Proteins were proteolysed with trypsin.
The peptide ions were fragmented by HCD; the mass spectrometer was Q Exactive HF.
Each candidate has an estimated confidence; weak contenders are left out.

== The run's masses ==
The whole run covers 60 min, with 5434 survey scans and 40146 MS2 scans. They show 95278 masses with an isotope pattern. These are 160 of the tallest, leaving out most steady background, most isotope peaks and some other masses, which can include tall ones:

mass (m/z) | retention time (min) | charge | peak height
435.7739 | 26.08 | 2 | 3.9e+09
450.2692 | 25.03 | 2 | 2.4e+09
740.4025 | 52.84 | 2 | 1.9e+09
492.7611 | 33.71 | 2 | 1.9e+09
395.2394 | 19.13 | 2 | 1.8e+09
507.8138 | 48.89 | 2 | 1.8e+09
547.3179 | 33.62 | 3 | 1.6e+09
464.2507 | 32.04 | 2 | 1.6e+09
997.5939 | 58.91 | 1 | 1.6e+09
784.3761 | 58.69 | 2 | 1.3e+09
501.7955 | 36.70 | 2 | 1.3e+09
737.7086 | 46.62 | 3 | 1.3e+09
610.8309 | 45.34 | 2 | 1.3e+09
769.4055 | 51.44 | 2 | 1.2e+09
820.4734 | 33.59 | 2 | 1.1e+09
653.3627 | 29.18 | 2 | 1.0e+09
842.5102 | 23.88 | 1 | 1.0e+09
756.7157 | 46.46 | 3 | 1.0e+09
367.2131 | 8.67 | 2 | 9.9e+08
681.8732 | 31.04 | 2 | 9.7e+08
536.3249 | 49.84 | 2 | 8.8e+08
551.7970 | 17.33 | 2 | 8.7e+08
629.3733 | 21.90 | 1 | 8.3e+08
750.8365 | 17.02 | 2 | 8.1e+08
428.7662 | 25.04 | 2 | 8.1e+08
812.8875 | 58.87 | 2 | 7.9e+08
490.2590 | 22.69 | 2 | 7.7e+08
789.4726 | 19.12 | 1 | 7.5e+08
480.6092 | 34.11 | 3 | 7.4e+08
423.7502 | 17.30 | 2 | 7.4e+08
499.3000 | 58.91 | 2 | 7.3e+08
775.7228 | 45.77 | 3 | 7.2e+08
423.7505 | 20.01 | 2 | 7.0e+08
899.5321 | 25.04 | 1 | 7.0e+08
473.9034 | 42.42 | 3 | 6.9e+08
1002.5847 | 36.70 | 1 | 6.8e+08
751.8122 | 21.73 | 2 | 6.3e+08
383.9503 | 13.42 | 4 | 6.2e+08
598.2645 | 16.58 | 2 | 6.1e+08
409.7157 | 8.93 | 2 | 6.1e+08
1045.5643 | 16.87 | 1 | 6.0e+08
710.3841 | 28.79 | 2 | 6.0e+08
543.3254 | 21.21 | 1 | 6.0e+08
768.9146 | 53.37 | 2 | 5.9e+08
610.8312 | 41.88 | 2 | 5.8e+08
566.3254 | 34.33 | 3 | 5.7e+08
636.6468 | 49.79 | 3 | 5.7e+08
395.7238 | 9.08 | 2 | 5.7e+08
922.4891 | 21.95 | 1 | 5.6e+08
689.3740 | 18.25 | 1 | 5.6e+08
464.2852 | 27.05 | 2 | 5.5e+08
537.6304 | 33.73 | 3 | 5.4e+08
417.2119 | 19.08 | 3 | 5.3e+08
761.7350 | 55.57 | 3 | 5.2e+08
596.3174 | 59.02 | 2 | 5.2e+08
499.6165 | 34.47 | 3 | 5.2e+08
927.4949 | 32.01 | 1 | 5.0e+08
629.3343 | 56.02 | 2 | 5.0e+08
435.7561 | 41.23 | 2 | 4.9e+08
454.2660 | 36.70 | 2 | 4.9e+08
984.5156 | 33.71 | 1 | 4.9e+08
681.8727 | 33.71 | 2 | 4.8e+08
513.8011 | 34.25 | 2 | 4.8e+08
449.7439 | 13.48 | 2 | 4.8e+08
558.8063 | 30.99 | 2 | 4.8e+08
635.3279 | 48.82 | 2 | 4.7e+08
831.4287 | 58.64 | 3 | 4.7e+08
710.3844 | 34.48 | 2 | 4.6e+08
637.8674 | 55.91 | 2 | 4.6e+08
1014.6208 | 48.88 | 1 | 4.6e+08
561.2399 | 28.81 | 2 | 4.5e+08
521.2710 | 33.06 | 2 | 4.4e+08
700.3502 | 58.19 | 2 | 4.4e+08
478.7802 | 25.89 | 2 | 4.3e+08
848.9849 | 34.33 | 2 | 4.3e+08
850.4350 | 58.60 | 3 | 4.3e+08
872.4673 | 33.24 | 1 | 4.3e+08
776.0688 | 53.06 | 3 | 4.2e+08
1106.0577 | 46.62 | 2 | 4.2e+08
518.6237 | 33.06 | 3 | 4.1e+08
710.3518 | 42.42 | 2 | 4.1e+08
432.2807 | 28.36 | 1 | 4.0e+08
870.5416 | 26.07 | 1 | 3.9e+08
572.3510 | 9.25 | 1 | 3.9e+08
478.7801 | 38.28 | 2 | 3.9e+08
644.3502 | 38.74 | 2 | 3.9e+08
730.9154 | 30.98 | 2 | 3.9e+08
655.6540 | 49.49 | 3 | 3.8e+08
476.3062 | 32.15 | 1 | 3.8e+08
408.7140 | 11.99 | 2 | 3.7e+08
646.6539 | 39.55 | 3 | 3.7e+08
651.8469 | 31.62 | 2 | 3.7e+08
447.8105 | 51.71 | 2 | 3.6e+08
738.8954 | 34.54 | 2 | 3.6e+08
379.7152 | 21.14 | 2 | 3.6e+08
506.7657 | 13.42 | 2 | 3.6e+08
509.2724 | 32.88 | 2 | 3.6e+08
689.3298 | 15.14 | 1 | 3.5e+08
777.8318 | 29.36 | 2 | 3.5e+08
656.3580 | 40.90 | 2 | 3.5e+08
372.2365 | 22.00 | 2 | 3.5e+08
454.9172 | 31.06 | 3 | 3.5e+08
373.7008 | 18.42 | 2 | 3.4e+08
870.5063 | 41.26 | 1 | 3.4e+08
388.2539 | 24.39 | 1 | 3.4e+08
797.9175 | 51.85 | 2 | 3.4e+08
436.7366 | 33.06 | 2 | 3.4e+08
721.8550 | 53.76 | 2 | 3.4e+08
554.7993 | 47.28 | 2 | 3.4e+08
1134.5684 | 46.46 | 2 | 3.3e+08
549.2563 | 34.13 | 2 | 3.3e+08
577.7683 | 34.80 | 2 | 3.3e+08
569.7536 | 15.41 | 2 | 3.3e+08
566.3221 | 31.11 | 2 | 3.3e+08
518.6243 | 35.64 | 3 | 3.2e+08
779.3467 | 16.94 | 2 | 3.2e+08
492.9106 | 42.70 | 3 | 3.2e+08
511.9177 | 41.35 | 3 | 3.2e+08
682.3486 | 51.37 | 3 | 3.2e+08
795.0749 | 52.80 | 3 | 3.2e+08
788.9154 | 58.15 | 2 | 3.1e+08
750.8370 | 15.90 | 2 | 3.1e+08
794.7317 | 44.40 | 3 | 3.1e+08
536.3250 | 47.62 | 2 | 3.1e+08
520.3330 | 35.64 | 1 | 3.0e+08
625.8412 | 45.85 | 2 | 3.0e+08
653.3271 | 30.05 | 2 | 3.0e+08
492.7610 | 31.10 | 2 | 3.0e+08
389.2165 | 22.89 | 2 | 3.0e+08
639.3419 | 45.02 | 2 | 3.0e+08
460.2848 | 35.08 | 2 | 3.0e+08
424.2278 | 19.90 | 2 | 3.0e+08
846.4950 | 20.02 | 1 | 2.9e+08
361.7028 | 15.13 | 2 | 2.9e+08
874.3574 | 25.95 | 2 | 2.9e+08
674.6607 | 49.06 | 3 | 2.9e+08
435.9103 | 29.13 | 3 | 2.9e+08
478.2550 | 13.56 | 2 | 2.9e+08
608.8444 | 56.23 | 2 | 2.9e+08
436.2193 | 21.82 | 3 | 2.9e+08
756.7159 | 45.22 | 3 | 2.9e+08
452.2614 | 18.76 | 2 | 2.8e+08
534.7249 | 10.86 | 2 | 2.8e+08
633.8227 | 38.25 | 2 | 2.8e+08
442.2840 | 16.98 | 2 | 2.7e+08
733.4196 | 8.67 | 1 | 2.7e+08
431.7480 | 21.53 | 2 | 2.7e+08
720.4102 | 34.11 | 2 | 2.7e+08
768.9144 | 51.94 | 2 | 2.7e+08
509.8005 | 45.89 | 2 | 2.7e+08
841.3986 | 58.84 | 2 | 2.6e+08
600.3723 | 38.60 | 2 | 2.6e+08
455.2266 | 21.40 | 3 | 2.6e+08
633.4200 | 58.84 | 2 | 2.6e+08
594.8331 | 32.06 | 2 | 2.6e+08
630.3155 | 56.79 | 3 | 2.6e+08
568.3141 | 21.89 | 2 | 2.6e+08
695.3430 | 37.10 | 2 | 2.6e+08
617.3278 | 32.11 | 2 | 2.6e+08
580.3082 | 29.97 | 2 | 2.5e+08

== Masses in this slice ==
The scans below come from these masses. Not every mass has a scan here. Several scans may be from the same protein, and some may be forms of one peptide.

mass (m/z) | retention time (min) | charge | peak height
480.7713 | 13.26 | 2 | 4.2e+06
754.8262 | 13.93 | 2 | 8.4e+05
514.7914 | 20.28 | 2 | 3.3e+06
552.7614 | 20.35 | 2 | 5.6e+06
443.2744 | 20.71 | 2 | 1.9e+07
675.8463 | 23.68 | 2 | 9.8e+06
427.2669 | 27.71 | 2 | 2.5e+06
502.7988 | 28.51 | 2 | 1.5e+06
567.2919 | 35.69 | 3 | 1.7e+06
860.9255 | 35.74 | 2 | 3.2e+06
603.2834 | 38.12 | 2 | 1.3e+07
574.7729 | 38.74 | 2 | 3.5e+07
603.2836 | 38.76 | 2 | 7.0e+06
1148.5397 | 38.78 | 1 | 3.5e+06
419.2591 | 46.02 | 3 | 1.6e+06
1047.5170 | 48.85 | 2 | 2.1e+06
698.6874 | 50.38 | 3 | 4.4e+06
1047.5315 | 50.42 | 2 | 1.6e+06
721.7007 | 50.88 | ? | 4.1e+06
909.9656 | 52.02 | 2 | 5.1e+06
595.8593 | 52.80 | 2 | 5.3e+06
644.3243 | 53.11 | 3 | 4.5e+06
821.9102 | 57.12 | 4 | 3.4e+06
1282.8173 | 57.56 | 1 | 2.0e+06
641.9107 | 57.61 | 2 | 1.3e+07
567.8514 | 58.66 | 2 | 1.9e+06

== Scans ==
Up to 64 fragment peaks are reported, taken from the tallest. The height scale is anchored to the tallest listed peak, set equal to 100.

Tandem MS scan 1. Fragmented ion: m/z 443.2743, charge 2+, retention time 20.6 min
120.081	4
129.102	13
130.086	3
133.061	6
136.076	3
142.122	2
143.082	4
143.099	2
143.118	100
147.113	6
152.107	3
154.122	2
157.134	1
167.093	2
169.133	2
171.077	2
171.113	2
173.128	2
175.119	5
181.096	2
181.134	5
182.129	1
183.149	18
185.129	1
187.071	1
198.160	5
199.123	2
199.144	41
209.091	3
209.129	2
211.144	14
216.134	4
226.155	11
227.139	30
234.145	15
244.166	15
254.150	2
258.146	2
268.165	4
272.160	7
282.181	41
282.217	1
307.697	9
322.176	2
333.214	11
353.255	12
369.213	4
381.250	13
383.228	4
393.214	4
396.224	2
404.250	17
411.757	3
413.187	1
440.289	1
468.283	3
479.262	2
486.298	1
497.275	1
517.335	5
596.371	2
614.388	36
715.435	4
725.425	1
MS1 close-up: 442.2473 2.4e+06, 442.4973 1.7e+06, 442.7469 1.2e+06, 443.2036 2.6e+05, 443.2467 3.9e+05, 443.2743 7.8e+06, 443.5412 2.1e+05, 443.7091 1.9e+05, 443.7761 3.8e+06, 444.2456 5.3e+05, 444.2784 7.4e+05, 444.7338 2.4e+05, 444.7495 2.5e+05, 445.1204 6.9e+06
Candidate: (+57.02)-LTPVLSAK
P(correct): 0.80
Assigned peaks: y1 147.113, y5 517.335, y6 614.388, y6^2+ 307.697, y7 715.435, b1 171.113, b2 272.160, b3 369.213, b4 468.283, y1-H2O 129.102, y1-NH3 130.086, y6-H2O 596.371, b2-H2O 254.150, a1 143.118, a2 244.166, a4 440.289

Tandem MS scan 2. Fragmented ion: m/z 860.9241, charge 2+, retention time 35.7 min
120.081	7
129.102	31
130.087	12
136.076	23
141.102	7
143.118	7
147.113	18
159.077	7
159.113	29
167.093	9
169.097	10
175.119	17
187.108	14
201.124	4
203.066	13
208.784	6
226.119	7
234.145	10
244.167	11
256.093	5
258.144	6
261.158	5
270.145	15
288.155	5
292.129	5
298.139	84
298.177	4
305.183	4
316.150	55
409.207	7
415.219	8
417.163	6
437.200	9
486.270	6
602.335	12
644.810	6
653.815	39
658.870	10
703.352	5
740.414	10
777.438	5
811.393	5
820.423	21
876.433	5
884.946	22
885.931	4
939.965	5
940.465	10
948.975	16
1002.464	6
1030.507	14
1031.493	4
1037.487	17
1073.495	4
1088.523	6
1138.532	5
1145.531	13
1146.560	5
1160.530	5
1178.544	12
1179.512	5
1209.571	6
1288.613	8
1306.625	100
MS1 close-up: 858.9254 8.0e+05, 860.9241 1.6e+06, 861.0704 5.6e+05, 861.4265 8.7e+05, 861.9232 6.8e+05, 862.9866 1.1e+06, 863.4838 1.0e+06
Candidate: DSLVPATPENIQEASK with a sodium ion in place of a proton (+21.982 Da) (unlocalised)
P(correct): 0.90
Assigned peaks: y1 147.113, y2 234.145, y3 305.183, y9 1037.487, y10 1138.532, y11 1209.571, y12 1306.625, y12^2+ 653.815, y13^2+ 703.352, b2 203.066, b3 316.150, b4 415.219, y1-H2O 129.102, y1-NH3 130.087, y12-H2O 1288.613, y12-H2O^2+ 644.810, b3-H2O 298.139, a3 288.155, PA-CO internal 141.102, AS internal 159.077, PA internal 169.097, SL internal 201.124, PAT internal 270.145

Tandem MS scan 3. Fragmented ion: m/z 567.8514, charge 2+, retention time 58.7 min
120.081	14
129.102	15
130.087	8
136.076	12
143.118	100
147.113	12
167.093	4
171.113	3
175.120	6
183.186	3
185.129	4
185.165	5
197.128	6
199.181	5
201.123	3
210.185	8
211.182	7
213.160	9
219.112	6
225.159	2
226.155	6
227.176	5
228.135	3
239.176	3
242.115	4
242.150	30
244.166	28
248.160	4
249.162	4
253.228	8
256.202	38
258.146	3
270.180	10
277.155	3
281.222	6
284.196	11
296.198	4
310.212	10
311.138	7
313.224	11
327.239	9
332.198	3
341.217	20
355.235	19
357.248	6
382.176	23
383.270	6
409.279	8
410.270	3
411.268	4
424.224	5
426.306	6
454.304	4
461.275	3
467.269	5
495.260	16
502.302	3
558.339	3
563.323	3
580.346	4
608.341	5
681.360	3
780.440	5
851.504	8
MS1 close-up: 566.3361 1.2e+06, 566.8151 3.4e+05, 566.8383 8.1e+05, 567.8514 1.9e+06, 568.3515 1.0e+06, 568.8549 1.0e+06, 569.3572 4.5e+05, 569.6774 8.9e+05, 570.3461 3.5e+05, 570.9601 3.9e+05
Candidate: (+57.02)-ILAFYLLPK
P(correct): 0.90
Assigned peaks: y1 147.113, y2 244.166, y3 357.248, y7 851.504, b1 171.113, b2 284.196, b3 355.235, b4 502.302, y1-H2O 129.102, y1-NH3 130.087, y2-H2O 226.155, a1 143.118, a2 256.202, a3 327.239, LA internal 185.129, LL-CO internal 199.181, AF internal 219.112, LL internal 227.176, YL-CO internal 249.162, YL internal 277.155, FY internal 311.138, LAF internal 332.198, AFY internal 382.176, FYL internal 424.224, LAFY internal 495.260, imm F 120.081, imm Y 136.076

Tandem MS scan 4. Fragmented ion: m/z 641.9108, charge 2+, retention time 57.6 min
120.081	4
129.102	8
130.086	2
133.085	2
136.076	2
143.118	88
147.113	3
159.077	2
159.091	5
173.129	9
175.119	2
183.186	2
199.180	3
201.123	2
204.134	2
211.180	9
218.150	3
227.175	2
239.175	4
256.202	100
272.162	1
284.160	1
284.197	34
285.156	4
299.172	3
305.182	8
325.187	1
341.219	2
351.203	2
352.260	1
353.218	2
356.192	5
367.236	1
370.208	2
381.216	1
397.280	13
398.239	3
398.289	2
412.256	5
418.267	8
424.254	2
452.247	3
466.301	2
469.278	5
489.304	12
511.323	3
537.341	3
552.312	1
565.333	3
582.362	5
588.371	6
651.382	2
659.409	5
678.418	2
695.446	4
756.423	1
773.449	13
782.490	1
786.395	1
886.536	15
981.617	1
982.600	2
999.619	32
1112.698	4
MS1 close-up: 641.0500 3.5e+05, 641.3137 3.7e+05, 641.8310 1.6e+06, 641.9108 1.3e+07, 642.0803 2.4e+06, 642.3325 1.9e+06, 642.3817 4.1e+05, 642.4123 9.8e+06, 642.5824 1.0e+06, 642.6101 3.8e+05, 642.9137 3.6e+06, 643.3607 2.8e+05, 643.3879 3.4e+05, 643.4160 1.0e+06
Candidate: (+57.02)-LILLNAVALSAK
P(correct): 0.85
Assigned peaks: y1 147.113, y2 218.150, y3 305.182, y4 418.267, y5 489.304, y6 588.371, y7 659.409, y8 773.449, y9 886.536, y10 999.619, y11 1112.698, b2 284.197, b3 397.280, b6 695.446, y1-H2O 129.102, y1-NH3 130.086, y2-NH3 201.123, y8-NH3 756.423, y10-H2O 981.617, y10-NH3 982.600, b6-NH3 678.418, a1 143.118, a2 256.202, SA internal 159.077, IL-CO internal 199.180, IL internal 227.175, ALS internal 272.162, NAV internal 285.156, LNA internal 299.172, LLN internal 341.219, NAVA internal 356.192, LNAV internal 398.239, LLNA internal 412.256

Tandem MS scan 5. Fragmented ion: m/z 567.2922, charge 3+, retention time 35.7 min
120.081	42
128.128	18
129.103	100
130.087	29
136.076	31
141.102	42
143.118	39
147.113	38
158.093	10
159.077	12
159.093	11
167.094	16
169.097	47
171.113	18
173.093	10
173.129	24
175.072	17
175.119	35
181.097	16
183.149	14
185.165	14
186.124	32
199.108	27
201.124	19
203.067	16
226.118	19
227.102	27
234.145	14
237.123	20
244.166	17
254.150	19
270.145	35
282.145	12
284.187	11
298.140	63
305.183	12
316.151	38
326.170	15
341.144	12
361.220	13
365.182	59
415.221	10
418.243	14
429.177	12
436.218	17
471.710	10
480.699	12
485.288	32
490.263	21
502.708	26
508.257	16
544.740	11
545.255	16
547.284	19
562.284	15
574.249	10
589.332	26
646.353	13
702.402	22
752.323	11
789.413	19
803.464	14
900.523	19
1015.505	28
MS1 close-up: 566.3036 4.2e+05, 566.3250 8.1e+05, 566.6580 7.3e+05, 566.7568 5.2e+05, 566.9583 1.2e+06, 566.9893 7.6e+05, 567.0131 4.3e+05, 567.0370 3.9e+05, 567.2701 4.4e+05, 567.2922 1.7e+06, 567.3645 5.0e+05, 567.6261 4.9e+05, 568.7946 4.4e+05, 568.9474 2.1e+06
Candidate: DSLVPATPENIQEASK selected as M+1
P(correct): 0.99
Assigned peaks: y1 147.113, y2 234.145, y3 305.183, y5 562.284, y7 789.413, y9 1015.505, y9^2+ 508.257, b2 203.067, b3 316.151, b4 415.221, y1-H2O 129.103, y1-NH3 130.087, y5-NH3 545.255, b3-H2O 298.140, a2 175.072, PAT internal 270.145, PEN internal 341.144

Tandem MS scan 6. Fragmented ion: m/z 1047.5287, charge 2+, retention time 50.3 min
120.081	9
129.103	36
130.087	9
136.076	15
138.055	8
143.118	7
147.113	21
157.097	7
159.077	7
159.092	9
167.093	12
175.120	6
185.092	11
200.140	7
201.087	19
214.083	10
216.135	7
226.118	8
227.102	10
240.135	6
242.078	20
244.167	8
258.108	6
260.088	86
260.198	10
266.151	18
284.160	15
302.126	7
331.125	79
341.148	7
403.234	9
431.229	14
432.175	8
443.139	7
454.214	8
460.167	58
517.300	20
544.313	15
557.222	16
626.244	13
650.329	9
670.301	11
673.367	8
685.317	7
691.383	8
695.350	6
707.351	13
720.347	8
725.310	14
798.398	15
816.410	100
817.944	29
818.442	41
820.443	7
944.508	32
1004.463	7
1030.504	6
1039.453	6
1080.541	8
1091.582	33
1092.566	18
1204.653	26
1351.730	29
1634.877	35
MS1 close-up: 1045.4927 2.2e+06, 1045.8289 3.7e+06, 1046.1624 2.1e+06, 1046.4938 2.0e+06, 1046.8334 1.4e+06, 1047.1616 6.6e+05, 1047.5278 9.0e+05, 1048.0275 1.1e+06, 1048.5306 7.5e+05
Candidate: (+57.02)-SDAEPSVFLFKPSDEQLK
P(correct): 0.70
Close rivals: SD(+57.02)AEPSVFLFKPSDEQLK (0.05)
The site of the modification is ambiguous.
Assigned peaks for the leading candidate: y1 147.113, y2 260.198, y4 517.300, y7 816.410, y8 944.508, y9 1091.582, y10 1204.653, y11 1351.730, y14 1634.877, y14^2+ 817.944, b2 260.088, b3 331.125, b4 460.167, b5 557.222, y1-H2O 129.103, y1-NH3 130.087, y7-H2O 798.398, b2-H2O 242.078, b6-H2O 626.244, b7-H2O 725.310, a4 432.175, PS-CO internal 157.097, PS internal 185.092, AE internal 201.087, EP internal 227.102, EQ internal 258.108, PSV-H2O internal 266.151, PSV internal 284.160, PSVF internal 431.229, PSVFL internal 544.313, PSDEQL internal 670.301, PSVFLF internal 691.383, imm F 120.081, y14^2+ isotope 818.442

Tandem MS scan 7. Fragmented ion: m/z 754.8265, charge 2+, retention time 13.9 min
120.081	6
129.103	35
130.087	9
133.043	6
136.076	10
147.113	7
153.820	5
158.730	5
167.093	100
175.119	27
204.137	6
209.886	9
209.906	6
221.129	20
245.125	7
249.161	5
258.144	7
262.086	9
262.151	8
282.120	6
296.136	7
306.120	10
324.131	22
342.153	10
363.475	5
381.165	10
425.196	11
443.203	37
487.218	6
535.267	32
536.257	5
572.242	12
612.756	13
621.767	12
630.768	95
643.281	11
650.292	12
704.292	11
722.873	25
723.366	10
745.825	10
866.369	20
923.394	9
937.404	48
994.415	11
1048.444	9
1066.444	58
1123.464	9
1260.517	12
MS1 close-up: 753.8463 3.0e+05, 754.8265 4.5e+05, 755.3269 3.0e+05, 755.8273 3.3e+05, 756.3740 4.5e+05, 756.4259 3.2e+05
Candidate: TFH(+57.02)EASEDC(+57.02)ISR
P(correct): 0.75
Assigned peaks: y1 175.119, y2 262.151, y4 535.267, y5 650.292, y7 866.369, y8 937.404, y9 1066.444, y10 1260.517, y10^2+ 630.768, y11^2+ 704.292, b3 443.203, b4 572.242, b5 643.281, y2-NH3 245.125, y6-H2O^2+ 381.165, y9-H2O 1048.444, y10-H2O^2+ 621.767, b3-H2O 425.196, a2 221.129, precursor-H2O^2+ 745.825, H(+57.02)E-CO internal 296.136, H(+57.02)E-H2O internal 306.120, H(+57.02)E internal 324.131, FH(+57.02) internal 342.153, imm F 120.081, imm C(cam) 133.043

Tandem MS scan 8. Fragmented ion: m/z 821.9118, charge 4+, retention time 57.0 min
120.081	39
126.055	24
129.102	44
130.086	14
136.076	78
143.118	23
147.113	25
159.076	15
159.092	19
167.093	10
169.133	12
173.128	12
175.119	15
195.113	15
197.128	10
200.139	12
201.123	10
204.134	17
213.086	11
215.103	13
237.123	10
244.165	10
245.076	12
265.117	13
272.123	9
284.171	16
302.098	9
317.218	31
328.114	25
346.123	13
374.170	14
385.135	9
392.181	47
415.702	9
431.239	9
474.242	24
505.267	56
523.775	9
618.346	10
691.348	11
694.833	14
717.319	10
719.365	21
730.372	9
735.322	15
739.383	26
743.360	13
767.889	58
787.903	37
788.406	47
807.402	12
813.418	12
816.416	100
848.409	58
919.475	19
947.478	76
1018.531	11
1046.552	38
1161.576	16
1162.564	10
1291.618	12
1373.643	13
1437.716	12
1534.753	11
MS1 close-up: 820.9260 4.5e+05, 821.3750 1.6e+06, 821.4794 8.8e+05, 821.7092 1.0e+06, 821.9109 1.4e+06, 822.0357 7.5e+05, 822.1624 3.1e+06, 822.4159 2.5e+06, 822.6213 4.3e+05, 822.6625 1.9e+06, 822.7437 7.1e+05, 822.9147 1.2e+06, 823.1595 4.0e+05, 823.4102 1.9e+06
Candidate: RPC(+57.02)FSSLVVDETYVPPPFSD(+57.02)DKFIFHK
P(correct): 0.15
Close rivals: RPC(+57.02)FSSLVVDETYVPPPFSDD(+57.02)KFIFHK (0.15)
The site of the modification is ambiguous.
Assigned peaks for the leading candidate: y1 147.113, y2 284.171, y3 431.239, y11 1437.716, y11^2+ 719.365, y12 1534.753, y12^2+ 767.889, y13^2+ 816.416, b6 735.322, b7 848.409, b8 947.478, b8^2+ 474.242, b9 1046.552, b9^2+ 523.775, b10 1161.576, y1-H2O 129.102, y1-NH3 130.086, y13-H2O^2+ 807.402, b6-H2O 717.319, b7-H2O^2+ 415.702, b12-H2O 1373.643, VP-CO internal 169.133, SL-CO internal 173.128, PP internal 195.113, VP internal 197.128, SL internal 201.123, VD internal 215.103, TY-CO internal 237.123, DE internal 245.076, TY internal 265.117, DET-H2O internal 328.114, DET internal 346.123, imm F 120.081, imm Y 136.076

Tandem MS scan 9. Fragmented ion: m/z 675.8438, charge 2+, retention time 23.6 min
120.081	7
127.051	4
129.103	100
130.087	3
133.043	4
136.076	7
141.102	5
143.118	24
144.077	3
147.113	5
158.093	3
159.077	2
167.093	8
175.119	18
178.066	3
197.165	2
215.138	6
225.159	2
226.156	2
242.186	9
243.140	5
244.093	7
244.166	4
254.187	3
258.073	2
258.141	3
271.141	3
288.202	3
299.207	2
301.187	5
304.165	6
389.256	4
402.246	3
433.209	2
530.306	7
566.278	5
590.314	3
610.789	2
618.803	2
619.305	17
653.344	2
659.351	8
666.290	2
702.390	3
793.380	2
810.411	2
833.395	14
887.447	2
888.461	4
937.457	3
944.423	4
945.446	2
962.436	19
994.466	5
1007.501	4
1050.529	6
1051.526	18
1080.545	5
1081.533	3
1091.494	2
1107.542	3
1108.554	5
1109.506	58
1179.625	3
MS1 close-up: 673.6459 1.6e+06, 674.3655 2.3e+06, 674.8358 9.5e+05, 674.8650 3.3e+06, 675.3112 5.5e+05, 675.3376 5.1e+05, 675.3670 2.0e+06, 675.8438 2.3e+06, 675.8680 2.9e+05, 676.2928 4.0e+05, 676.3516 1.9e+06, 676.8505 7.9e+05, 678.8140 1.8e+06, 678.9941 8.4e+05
Candidate: (+57.02)-NVNGVNYASVTR
P(correct): 0.40
Assigned peaks: y1 175.119, y7 810.411, y10 1080.545, y11^2+ 590.314, b2 271.141, y1-NH3 158.093, y7-NH3 793.380, a1 144.077, imm Y 136.076

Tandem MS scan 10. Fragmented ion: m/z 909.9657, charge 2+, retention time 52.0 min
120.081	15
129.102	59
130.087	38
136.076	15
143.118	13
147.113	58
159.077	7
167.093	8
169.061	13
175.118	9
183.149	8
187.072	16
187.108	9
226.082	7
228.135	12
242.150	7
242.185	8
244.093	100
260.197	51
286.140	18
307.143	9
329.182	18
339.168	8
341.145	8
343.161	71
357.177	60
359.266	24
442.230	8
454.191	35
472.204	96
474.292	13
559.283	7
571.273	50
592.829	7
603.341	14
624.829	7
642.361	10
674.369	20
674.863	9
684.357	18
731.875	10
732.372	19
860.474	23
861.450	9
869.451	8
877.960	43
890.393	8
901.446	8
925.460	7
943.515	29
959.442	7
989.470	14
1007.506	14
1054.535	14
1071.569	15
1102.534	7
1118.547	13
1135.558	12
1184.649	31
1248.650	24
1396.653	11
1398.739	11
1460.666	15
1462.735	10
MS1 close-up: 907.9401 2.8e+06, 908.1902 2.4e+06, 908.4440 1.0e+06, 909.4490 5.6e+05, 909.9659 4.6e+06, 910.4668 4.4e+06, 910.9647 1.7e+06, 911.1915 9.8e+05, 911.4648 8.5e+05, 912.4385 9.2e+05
Candidate: (+27.99)-SGALDVLQM(+15.99)KEEDVLK
P(correct): 0.85
Assigned peaks: y1 147.113, y2 260.197, y3 359.266, y4 474.292, y5 603.341, y6 732.372, y7 860.474, y8 1007.506, y9 1135.558, y10 1248.650, y10^2+ 624.829, y11^2+ 674.369, y12 1462.735, y12^2+ 731.875, b3 244.093, b4 357.177, b5 472.204, b6 571.273, b7 684.357, b9 959.442, b13 1460.666, y1-H2O 129.102, y1-NH3 130.087, y2-H2O 242.185, y8-CH4SO 943.515, y9-CH4SO 1071.569, y9-NH3 1118.547, y9-H2O^2+ 559.283, y10-CH4SO 1184.649, y10-CH4SO^2+ 592.829, y11-CH4SO^2+ 642.361, y12-CH4SO 1398.739, b3-H2O 226.082, b4-H2O 339.168, b5-H2O 454.191, b13-CH4SO 1396.653, a4 329.182, precursor-CH4SO^2+ 877.960, precursor-NH3^2+ 901.446, LQ internal 242.150

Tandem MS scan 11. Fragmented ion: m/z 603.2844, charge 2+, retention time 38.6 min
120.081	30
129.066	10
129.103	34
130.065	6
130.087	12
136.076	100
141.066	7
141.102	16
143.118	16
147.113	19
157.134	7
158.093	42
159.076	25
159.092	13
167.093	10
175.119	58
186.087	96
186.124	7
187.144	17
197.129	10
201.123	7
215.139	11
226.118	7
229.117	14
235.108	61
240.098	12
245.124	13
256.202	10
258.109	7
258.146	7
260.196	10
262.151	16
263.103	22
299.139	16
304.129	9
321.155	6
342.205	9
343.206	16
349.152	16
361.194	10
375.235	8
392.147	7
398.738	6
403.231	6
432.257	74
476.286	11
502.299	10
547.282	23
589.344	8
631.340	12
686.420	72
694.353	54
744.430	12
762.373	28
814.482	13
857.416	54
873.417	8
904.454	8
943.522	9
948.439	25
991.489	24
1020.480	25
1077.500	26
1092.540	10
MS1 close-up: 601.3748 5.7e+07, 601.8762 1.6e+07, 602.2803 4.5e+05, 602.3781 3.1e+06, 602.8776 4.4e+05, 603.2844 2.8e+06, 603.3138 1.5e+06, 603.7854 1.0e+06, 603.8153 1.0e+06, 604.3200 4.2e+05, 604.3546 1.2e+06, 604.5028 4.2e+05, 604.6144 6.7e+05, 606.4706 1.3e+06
Candidate: (+57.02)-AGYYFDGISR
P(correct): 0.90
Assigned peaks: y1 175.119, y2 262.151, y3 375.235, y4 432.257, y5 547.282, y6 694.353, y7 857.416, y8 1020.480, y9 1077.500, b1 129.066, b2 186.087, b3 349.152, y2-NH3 245.124, a2 158.093, a3 321.155, IS internal 201.123, FD-CO internal 235.108, GIS internal 258.146, FD internal 263.103, imm F 120.081, imm Y 136.076

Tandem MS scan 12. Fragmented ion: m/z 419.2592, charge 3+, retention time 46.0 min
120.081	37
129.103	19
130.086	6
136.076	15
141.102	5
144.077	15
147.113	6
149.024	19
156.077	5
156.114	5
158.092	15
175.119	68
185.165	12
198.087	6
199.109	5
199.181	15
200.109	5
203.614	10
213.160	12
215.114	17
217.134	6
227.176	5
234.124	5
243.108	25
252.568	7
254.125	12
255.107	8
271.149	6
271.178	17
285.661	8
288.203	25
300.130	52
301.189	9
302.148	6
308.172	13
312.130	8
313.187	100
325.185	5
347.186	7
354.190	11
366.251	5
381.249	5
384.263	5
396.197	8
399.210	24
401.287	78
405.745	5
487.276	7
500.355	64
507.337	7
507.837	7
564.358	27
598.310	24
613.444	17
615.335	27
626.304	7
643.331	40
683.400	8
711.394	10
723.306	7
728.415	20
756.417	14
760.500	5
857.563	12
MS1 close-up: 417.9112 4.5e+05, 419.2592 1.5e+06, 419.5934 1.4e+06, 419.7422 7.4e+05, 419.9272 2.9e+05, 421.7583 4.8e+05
Candidate: (+57.02)-ANRPFLVLIR
P(correct): 0.90
Assigned peaks: y1 175.119, y2 288.203, y3 401.287, y4 500.355, y5 613.444, y6 760.500, y7 857.563, y8^2+ 507.337, y9^2+ 564.358, b2 243.108, b3 399.210, b3^2+ 200.109, b5 643.331, b6 756.417, y1-NH3 158.092, y2-NH3 271.178, y3-NH3 384.263, b5-NH3 626.304, a2 215.114, a5 615.335, LV-CO internal 185.165, LI-CO internal 199.181, LV internal 213.160, LI internal 227.176, NR internal 271.149, imm F 120.081, y8^2+ isotope 507.837

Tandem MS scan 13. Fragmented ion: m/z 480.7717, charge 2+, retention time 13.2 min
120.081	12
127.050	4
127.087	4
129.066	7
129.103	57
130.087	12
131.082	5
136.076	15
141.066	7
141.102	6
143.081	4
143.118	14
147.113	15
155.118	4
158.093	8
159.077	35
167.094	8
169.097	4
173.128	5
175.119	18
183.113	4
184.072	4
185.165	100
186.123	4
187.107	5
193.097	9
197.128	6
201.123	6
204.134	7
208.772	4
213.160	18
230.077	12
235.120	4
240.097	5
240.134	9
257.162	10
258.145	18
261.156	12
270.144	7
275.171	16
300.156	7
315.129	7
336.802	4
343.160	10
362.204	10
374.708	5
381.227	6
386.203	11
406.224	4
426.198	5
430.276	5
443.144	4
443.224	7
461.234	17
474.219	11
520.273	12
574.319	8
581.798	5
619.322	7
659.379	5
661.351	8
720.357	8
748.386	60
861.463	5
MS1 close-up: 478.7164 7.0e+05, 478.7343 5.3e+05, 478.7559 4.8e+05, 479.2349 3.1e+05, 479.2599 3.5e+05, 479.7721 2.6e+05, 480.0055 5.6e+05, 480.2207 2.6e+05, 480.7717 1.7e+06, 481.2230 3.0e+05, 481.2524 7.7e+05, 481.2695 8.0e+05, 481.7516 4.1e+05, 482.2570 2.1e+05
Candidate: VLSSIE(+57.02)QK
P(correct): 0.55
Close rivals: VISSIE(+57.02)QK (0.35)
Mass alone cannot separate the I and L versions.
Assigned peaks for the leading candidate: y1 147.113, y2 275.171, y3 461.234, y4 574.319, y5 661.351, y6 748.386, y7 861.463, b2 213.160, y1-H2O 129.103, y1-NH3 130.087, y2-H2O 257.162, y2-NH3 258.145, y3-H2O 443.224, a2 185.165, SSIE(+57.02) internal 474.219

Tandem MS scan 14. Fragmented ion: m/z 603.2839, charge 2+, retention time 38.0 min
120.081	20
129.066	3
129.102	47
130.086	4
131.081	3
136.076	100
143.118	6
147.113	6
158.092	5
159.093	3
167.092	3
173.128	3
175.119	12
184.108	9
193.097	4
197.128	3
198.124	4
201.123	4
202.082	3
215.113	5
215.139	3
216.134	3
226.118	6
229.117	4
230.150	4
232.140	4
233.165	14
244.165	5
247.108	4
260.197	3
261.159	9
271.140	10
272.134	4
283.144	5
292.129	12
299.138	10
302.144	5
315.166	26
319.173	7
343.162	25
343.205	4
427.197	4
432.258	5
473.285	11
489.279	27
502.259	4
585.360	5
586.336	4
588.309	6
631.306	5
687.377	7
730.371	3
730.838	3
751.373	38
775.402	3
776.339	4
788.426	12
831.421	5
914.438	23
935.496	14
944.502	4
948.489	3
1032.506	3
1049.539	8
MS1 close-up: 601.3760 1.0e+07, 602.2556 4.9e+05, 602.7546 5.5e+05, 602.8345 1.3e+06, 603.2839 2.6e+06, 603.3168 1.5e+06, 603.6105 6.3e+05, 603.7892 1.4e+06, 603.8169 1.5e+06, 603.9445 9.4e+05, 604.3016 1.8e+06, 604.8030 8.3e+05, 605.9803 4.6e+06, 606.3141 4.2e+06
Candidate: not identified

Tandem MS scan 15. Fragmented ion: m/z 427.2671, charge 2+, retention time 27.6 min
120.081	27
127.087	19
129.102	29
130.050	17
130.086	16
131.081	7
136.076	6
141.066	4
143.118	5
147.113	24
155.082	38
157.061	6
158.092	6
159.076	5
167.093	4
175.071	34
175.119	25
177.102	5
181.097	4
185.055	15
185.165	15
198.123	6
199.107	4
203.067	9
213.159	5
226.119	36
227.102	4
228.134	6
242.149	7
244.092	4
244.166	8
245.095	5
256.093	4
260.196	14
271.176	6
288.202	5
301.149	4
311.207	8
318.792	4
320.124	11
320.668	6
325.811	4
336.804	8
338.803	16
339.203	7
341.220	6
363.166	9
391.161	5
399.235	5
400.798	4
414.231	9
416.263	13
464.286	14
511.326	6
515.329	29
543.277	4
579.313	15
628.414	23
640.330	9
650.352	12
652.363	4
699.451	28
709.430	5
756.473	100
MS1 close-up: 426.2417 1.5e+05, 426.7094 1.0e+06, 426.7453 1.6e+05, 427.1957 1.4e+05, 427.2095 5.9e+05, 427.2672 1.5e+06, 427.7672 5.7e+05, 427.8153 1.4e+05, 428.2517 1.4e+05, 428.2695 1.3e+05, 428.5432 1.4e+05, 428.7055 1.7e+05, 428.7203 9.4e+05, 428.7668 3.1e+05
Candidate: PGALVQLR
P(correct): 0.99
Assigned peaks: y1 175.119, y2 288.202, y3 416.263, y4 515.329, y5 628.414, y6 699.451, y7 756.473, b2 155.082, b3 226.119, b4 339.203, y1-NH3 158.092, y2-NH3 271.176, y3-NH3 399.235, a2 127.087, a3 198.123, a4 311.207, LV-CO internal 185.165, LV internal 213.159, VQ internal 228.134, QL internal 242.149, LVQ internal 341.220

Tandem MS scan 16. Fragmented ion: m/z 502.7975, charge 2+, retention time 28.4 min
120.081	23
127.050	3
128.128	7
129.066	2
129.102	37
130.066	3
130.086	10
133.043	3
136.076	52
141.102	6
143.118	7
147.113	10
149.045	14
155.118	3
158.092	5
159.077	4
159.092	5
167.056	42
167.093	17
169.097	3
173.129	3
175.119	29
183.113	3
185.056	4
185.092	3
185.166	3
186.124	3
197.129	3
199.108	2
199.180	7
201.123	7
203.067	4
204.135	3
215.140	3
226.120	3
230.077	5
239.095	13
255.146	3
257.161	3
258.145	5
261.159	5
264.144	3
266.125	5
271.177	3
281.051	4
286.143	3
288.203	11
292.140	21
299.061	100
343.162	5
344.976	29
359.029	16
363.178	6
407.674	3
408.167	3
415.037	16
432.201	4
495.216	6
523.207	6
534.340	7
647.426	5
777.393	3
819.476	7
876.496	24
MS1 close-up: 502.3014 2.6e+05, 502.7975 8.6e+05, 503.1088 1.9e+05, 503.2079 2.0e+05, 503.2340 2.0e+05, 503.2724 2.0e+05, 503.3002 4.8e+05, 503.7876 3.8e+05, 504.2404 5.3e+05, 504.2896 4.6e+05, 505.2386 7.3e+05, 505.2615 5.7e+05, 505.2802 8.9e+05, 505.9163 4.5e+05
Candidate: KGD(+57.02)IFLVR
P(correct): 0.90
Assigned peaks: y1 175.119, y4 534.340, y5 647.426, y6 819.476, y7 876.496, b2 186.124, y1-NH3 158.092, y2-NH3 257.161, b2-NH3 169.097, imm F 120.081

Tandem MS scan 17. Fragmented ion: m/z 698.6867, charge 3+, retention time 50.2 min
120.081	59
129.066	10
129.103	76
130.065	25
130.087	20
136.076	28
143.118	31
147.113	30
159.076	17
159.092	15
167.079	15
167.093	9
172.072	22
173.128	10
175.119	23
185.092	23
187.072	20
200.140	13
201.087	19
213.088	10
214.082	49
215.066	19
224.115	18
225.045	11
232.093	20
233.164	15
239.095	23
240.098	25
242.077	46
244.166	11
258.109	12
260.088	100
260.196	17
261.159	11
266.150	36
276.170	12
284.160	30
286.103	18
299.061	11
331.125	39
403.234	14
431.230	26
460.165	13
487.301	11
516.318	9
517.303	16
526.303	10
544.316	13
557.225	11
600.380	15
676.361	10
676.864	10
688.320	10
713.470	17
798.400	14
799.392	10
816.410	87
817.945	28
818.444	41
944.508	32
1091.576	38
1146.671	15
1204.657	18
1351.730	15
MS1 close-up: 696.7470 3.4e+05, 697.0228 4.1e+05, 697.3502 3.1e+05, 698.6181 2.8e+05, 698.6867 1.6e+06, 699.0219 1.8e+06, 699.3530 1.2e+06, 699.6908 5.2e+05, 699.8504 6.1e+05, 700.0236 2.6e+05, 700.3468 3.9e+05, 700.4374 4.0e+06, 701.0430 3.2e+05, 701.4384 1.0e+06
Candidate: (+57.02)-SDAEPSVFLFKPSDEQLK
P(correct): 0.70
Assigned peaks: y1 147.113, y2 260.196, y4 517.303, y7 816.410, y8 944.508, y9 1091.576, y10 1204.657, y11 1351.730, y11^2+ 676.361, y14^2+ 817.945, b2 260.088, b3 331.125, b4 460.165, b5 557.225, y1-H2O 129.103, y1-NH3 130.087, y7-H2O 798.400, y7-NH3 799.392, b2-H2O 242.077, a2 232.093, DA-CO internal 159.076, PS internal 185.092, DA internal 187.072, AE internal 201.087, FL-CO internal 233.164, EQ-H2O internal 240.098, EQ internal 258.109, FL internal 261.159, PSV-H2O internal 266.150, FK internal 276.170, PSV internal 284.160, PSVF internal 431.230, PSVFL internal 544.316, imm F 120.081, y11^2+ isotope 676.864, y14^2+ isotope 818.444

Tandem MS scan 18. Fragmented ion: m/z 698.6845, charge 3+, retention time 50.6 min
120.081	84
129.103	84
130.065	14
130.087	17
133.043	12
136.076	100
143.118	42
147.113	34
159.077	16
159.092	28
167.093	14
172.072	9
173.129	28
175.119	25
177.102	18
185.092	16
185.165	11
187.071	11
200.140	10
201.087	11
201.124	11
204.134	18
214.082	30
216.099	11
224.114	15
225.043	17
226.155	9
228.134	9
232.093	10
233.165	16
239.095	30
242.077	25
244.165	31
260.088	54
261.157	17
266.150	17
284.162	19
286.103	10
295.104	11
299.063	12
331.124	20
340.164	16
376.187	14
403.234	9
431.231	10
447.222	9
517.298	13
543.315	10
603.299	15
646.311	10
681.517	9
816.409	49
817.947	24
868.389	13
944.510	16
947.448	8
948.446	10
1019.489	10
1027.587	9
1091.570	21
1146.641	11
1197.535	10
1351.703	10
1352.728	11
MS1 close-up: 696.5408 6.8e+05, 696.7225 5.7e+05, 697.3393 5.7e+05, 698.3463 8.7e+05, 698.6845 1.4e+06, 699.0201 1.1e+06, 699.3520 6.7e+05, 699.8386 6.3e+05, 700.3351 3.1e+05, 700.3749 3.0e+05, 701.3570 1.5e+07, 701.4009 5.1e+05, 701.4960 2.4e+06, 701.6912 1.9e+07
Candidate: (+57.02)-SDAEPSVFLFKPSDEQLK
P(correct): 0.55
Close rivals: SD(+57.02)AEPSVFLFKPSDEQLK (0.20)
The site of the modification is ambiguous.
Assigned peaks for the leading candidate: y1 147.113, y4 517.298, y7 816.409, y8 944.510, y9 1091.570, y14^2+ 817.947, b2 260.088, b3 331.124, y1-H2O 129.103, y1-NH3 130.087, b2-H2O 242.077, a2 232.093, PSV-H2O internal 266.150, PSV internal 284.162, PSVF internal 431.231, imm F 120.081

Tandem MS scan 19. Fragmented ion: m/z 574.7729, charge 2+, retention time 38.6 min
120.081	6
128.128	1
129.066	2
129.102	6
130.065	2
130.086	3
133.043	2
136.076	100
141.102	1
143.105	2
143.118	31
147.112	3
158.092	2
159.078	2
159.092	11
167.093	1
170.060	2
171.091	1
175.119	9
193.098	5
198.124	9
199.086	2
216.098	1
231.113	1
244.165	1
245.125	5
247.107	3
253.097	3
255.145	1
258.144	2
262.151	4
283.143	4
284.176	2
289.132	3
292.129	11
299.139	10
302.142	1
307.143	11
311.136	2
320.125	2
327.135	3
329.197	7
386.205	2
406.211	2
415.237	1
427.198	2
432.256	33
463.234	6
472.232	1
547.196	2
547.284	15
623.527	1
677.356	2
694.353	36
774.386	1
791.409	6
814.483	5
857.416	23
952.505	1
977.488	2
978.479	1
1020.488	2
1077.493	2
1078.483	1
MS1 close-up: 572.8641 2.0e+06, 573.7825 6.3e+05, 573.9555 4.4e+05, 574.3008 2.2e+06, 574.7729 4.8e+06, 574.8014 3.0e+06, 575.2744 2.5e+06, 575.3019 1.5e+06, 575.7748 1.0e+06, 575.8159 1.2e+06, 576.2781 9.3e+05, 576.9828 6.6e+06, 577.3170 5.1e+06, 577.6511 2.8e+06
Compared with scan 11, the neutral mass is about 57.02 Da lighter. Shared peaks include scan 11's y1, y2, y4, y5, y6, y7, y8 and y9. Moved by the same mass: scan 11's b2 to 129.066, b3 to 292.129.
Candidate: AGYYFDGISR
P(correct): 0.99
Assigned peaks: y1 175.119, y2 262.151, y4 432.256, y5 547.284, y6 694.353, y7 857.416, y8 1020.488, y9 1077.493, b2 129.066, b3 292.129, y1-NH3 158.092, y2-NH3 245.125, GIS internal 258.144, YY-CO internal 299.139, FDG internal 320.125, YY internal 327.135, imm F 120.081, imm Y 136.076

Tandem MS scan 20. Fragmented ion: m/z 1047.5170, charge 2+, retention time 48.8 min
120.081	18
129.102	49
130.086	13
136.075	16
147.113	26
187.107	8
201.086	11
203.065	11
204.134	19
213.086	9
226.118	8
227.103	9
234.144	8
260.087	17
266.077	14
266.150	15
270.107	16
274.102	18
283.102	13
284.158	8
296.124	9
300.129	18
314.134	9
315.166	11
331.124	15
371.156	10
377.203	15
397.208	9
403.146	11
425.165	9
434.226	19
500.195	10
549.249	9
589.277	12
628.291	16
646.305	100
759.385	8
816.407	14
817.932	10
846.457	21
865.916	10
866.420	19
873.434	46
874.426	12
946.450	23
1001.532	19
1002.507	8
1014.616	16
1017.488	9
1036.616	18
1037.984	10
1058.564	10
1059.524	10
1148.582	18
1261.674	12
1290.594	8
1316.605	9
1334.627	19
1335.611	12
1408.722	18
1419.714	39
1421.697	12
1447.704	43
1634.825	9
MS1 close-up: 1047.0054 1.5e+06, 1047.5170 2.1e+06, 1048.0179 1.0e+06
Candidate: SDAEPSVFLFKPSD(+57.02)EQLK
P(correct): 0.20
Close rivals: SDAEPSVFLFKPSDE(+57.02)QLK (0.15)
The site of the modification is ambiguous.
Assigned peaks for the leading candidate: y1 147.113, y7 873.434, y8 1001.532, y9 1148.582, y10 1261.674, y11 1408.722, y14^2+ 846.457, b2 203.065, b3 274.102, b4 403.146, b5 500.195, b9 946.450, y1-H2O 129.102, y1-NH3 130.086, PSV-H2O internal 266.150, PSV internal 284.158, EPS-H2O internal 296.124, EPS internal 314.134, imm F 120.081

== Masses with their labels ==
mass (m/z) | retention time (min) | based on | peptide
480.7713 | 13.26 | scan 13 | VLSSIE(+57.02)QK (I or L uncertain)
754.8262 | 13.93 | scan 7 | TFH(+57.02)EASEDC(+57.02)ISR (uncertain)
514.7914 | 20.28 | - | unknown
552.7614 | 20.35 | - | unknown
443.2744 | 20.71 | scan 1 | (+57.02)-LTPVLSAK (uncertain)
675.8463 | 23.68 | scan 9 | (+57.02)-NVNGVNYASVTR (only a guess)
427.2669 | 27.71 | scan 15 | PGALVQLR
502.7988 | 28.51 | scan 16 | KGD(+57.02)IFLVR
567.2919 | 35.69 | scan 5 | DSLVPATPENIQEASK selected as M+1
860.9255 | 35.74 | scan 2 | DSLVPATPENIQEASK with a sodium ion in place of a proton (+21.982 Da) (unlocalised)
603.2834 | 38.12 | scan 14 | unknown
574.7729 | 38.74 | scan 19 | AGYYFDGISR
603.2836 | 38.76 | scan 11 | (+57.02)-AGYYFDGISR
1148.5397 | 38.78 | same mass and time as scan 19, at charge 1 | AGYYFDGISR
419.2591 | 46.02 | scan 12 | (+57.02)-ANRPFLVLIR
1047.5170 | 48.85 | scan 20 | SDAEPSVFLFKPSD(+57.02)EQLK (only a guess)
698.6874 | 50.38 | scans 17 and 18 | (+57.02)-SDAEPSVFLFKPSDEQLK (uncertain)
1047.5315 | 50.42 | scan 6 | (+57.02)-SDAEPSVFLFKPSDEQLK (uncertain)
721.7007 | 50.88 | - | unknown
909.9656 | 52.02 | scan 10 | (+27.99)-SGALDVLQM(+15.99)KEEDVLK
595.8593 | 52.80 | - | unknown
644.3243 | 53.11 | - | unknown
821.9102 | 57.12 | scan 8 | RPC(+57.02)FSSLVVDETYVPPPFSD(+57.02)DKFIFHK (only a guess)
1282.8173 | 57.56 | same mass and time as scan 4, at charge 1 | (+57.02)-LILLNAVALSAK
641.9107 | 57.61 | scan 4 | (+57.02)-LILLNAVALSAK
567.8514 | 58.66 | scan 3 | (+57.02)-ILAFYLLPK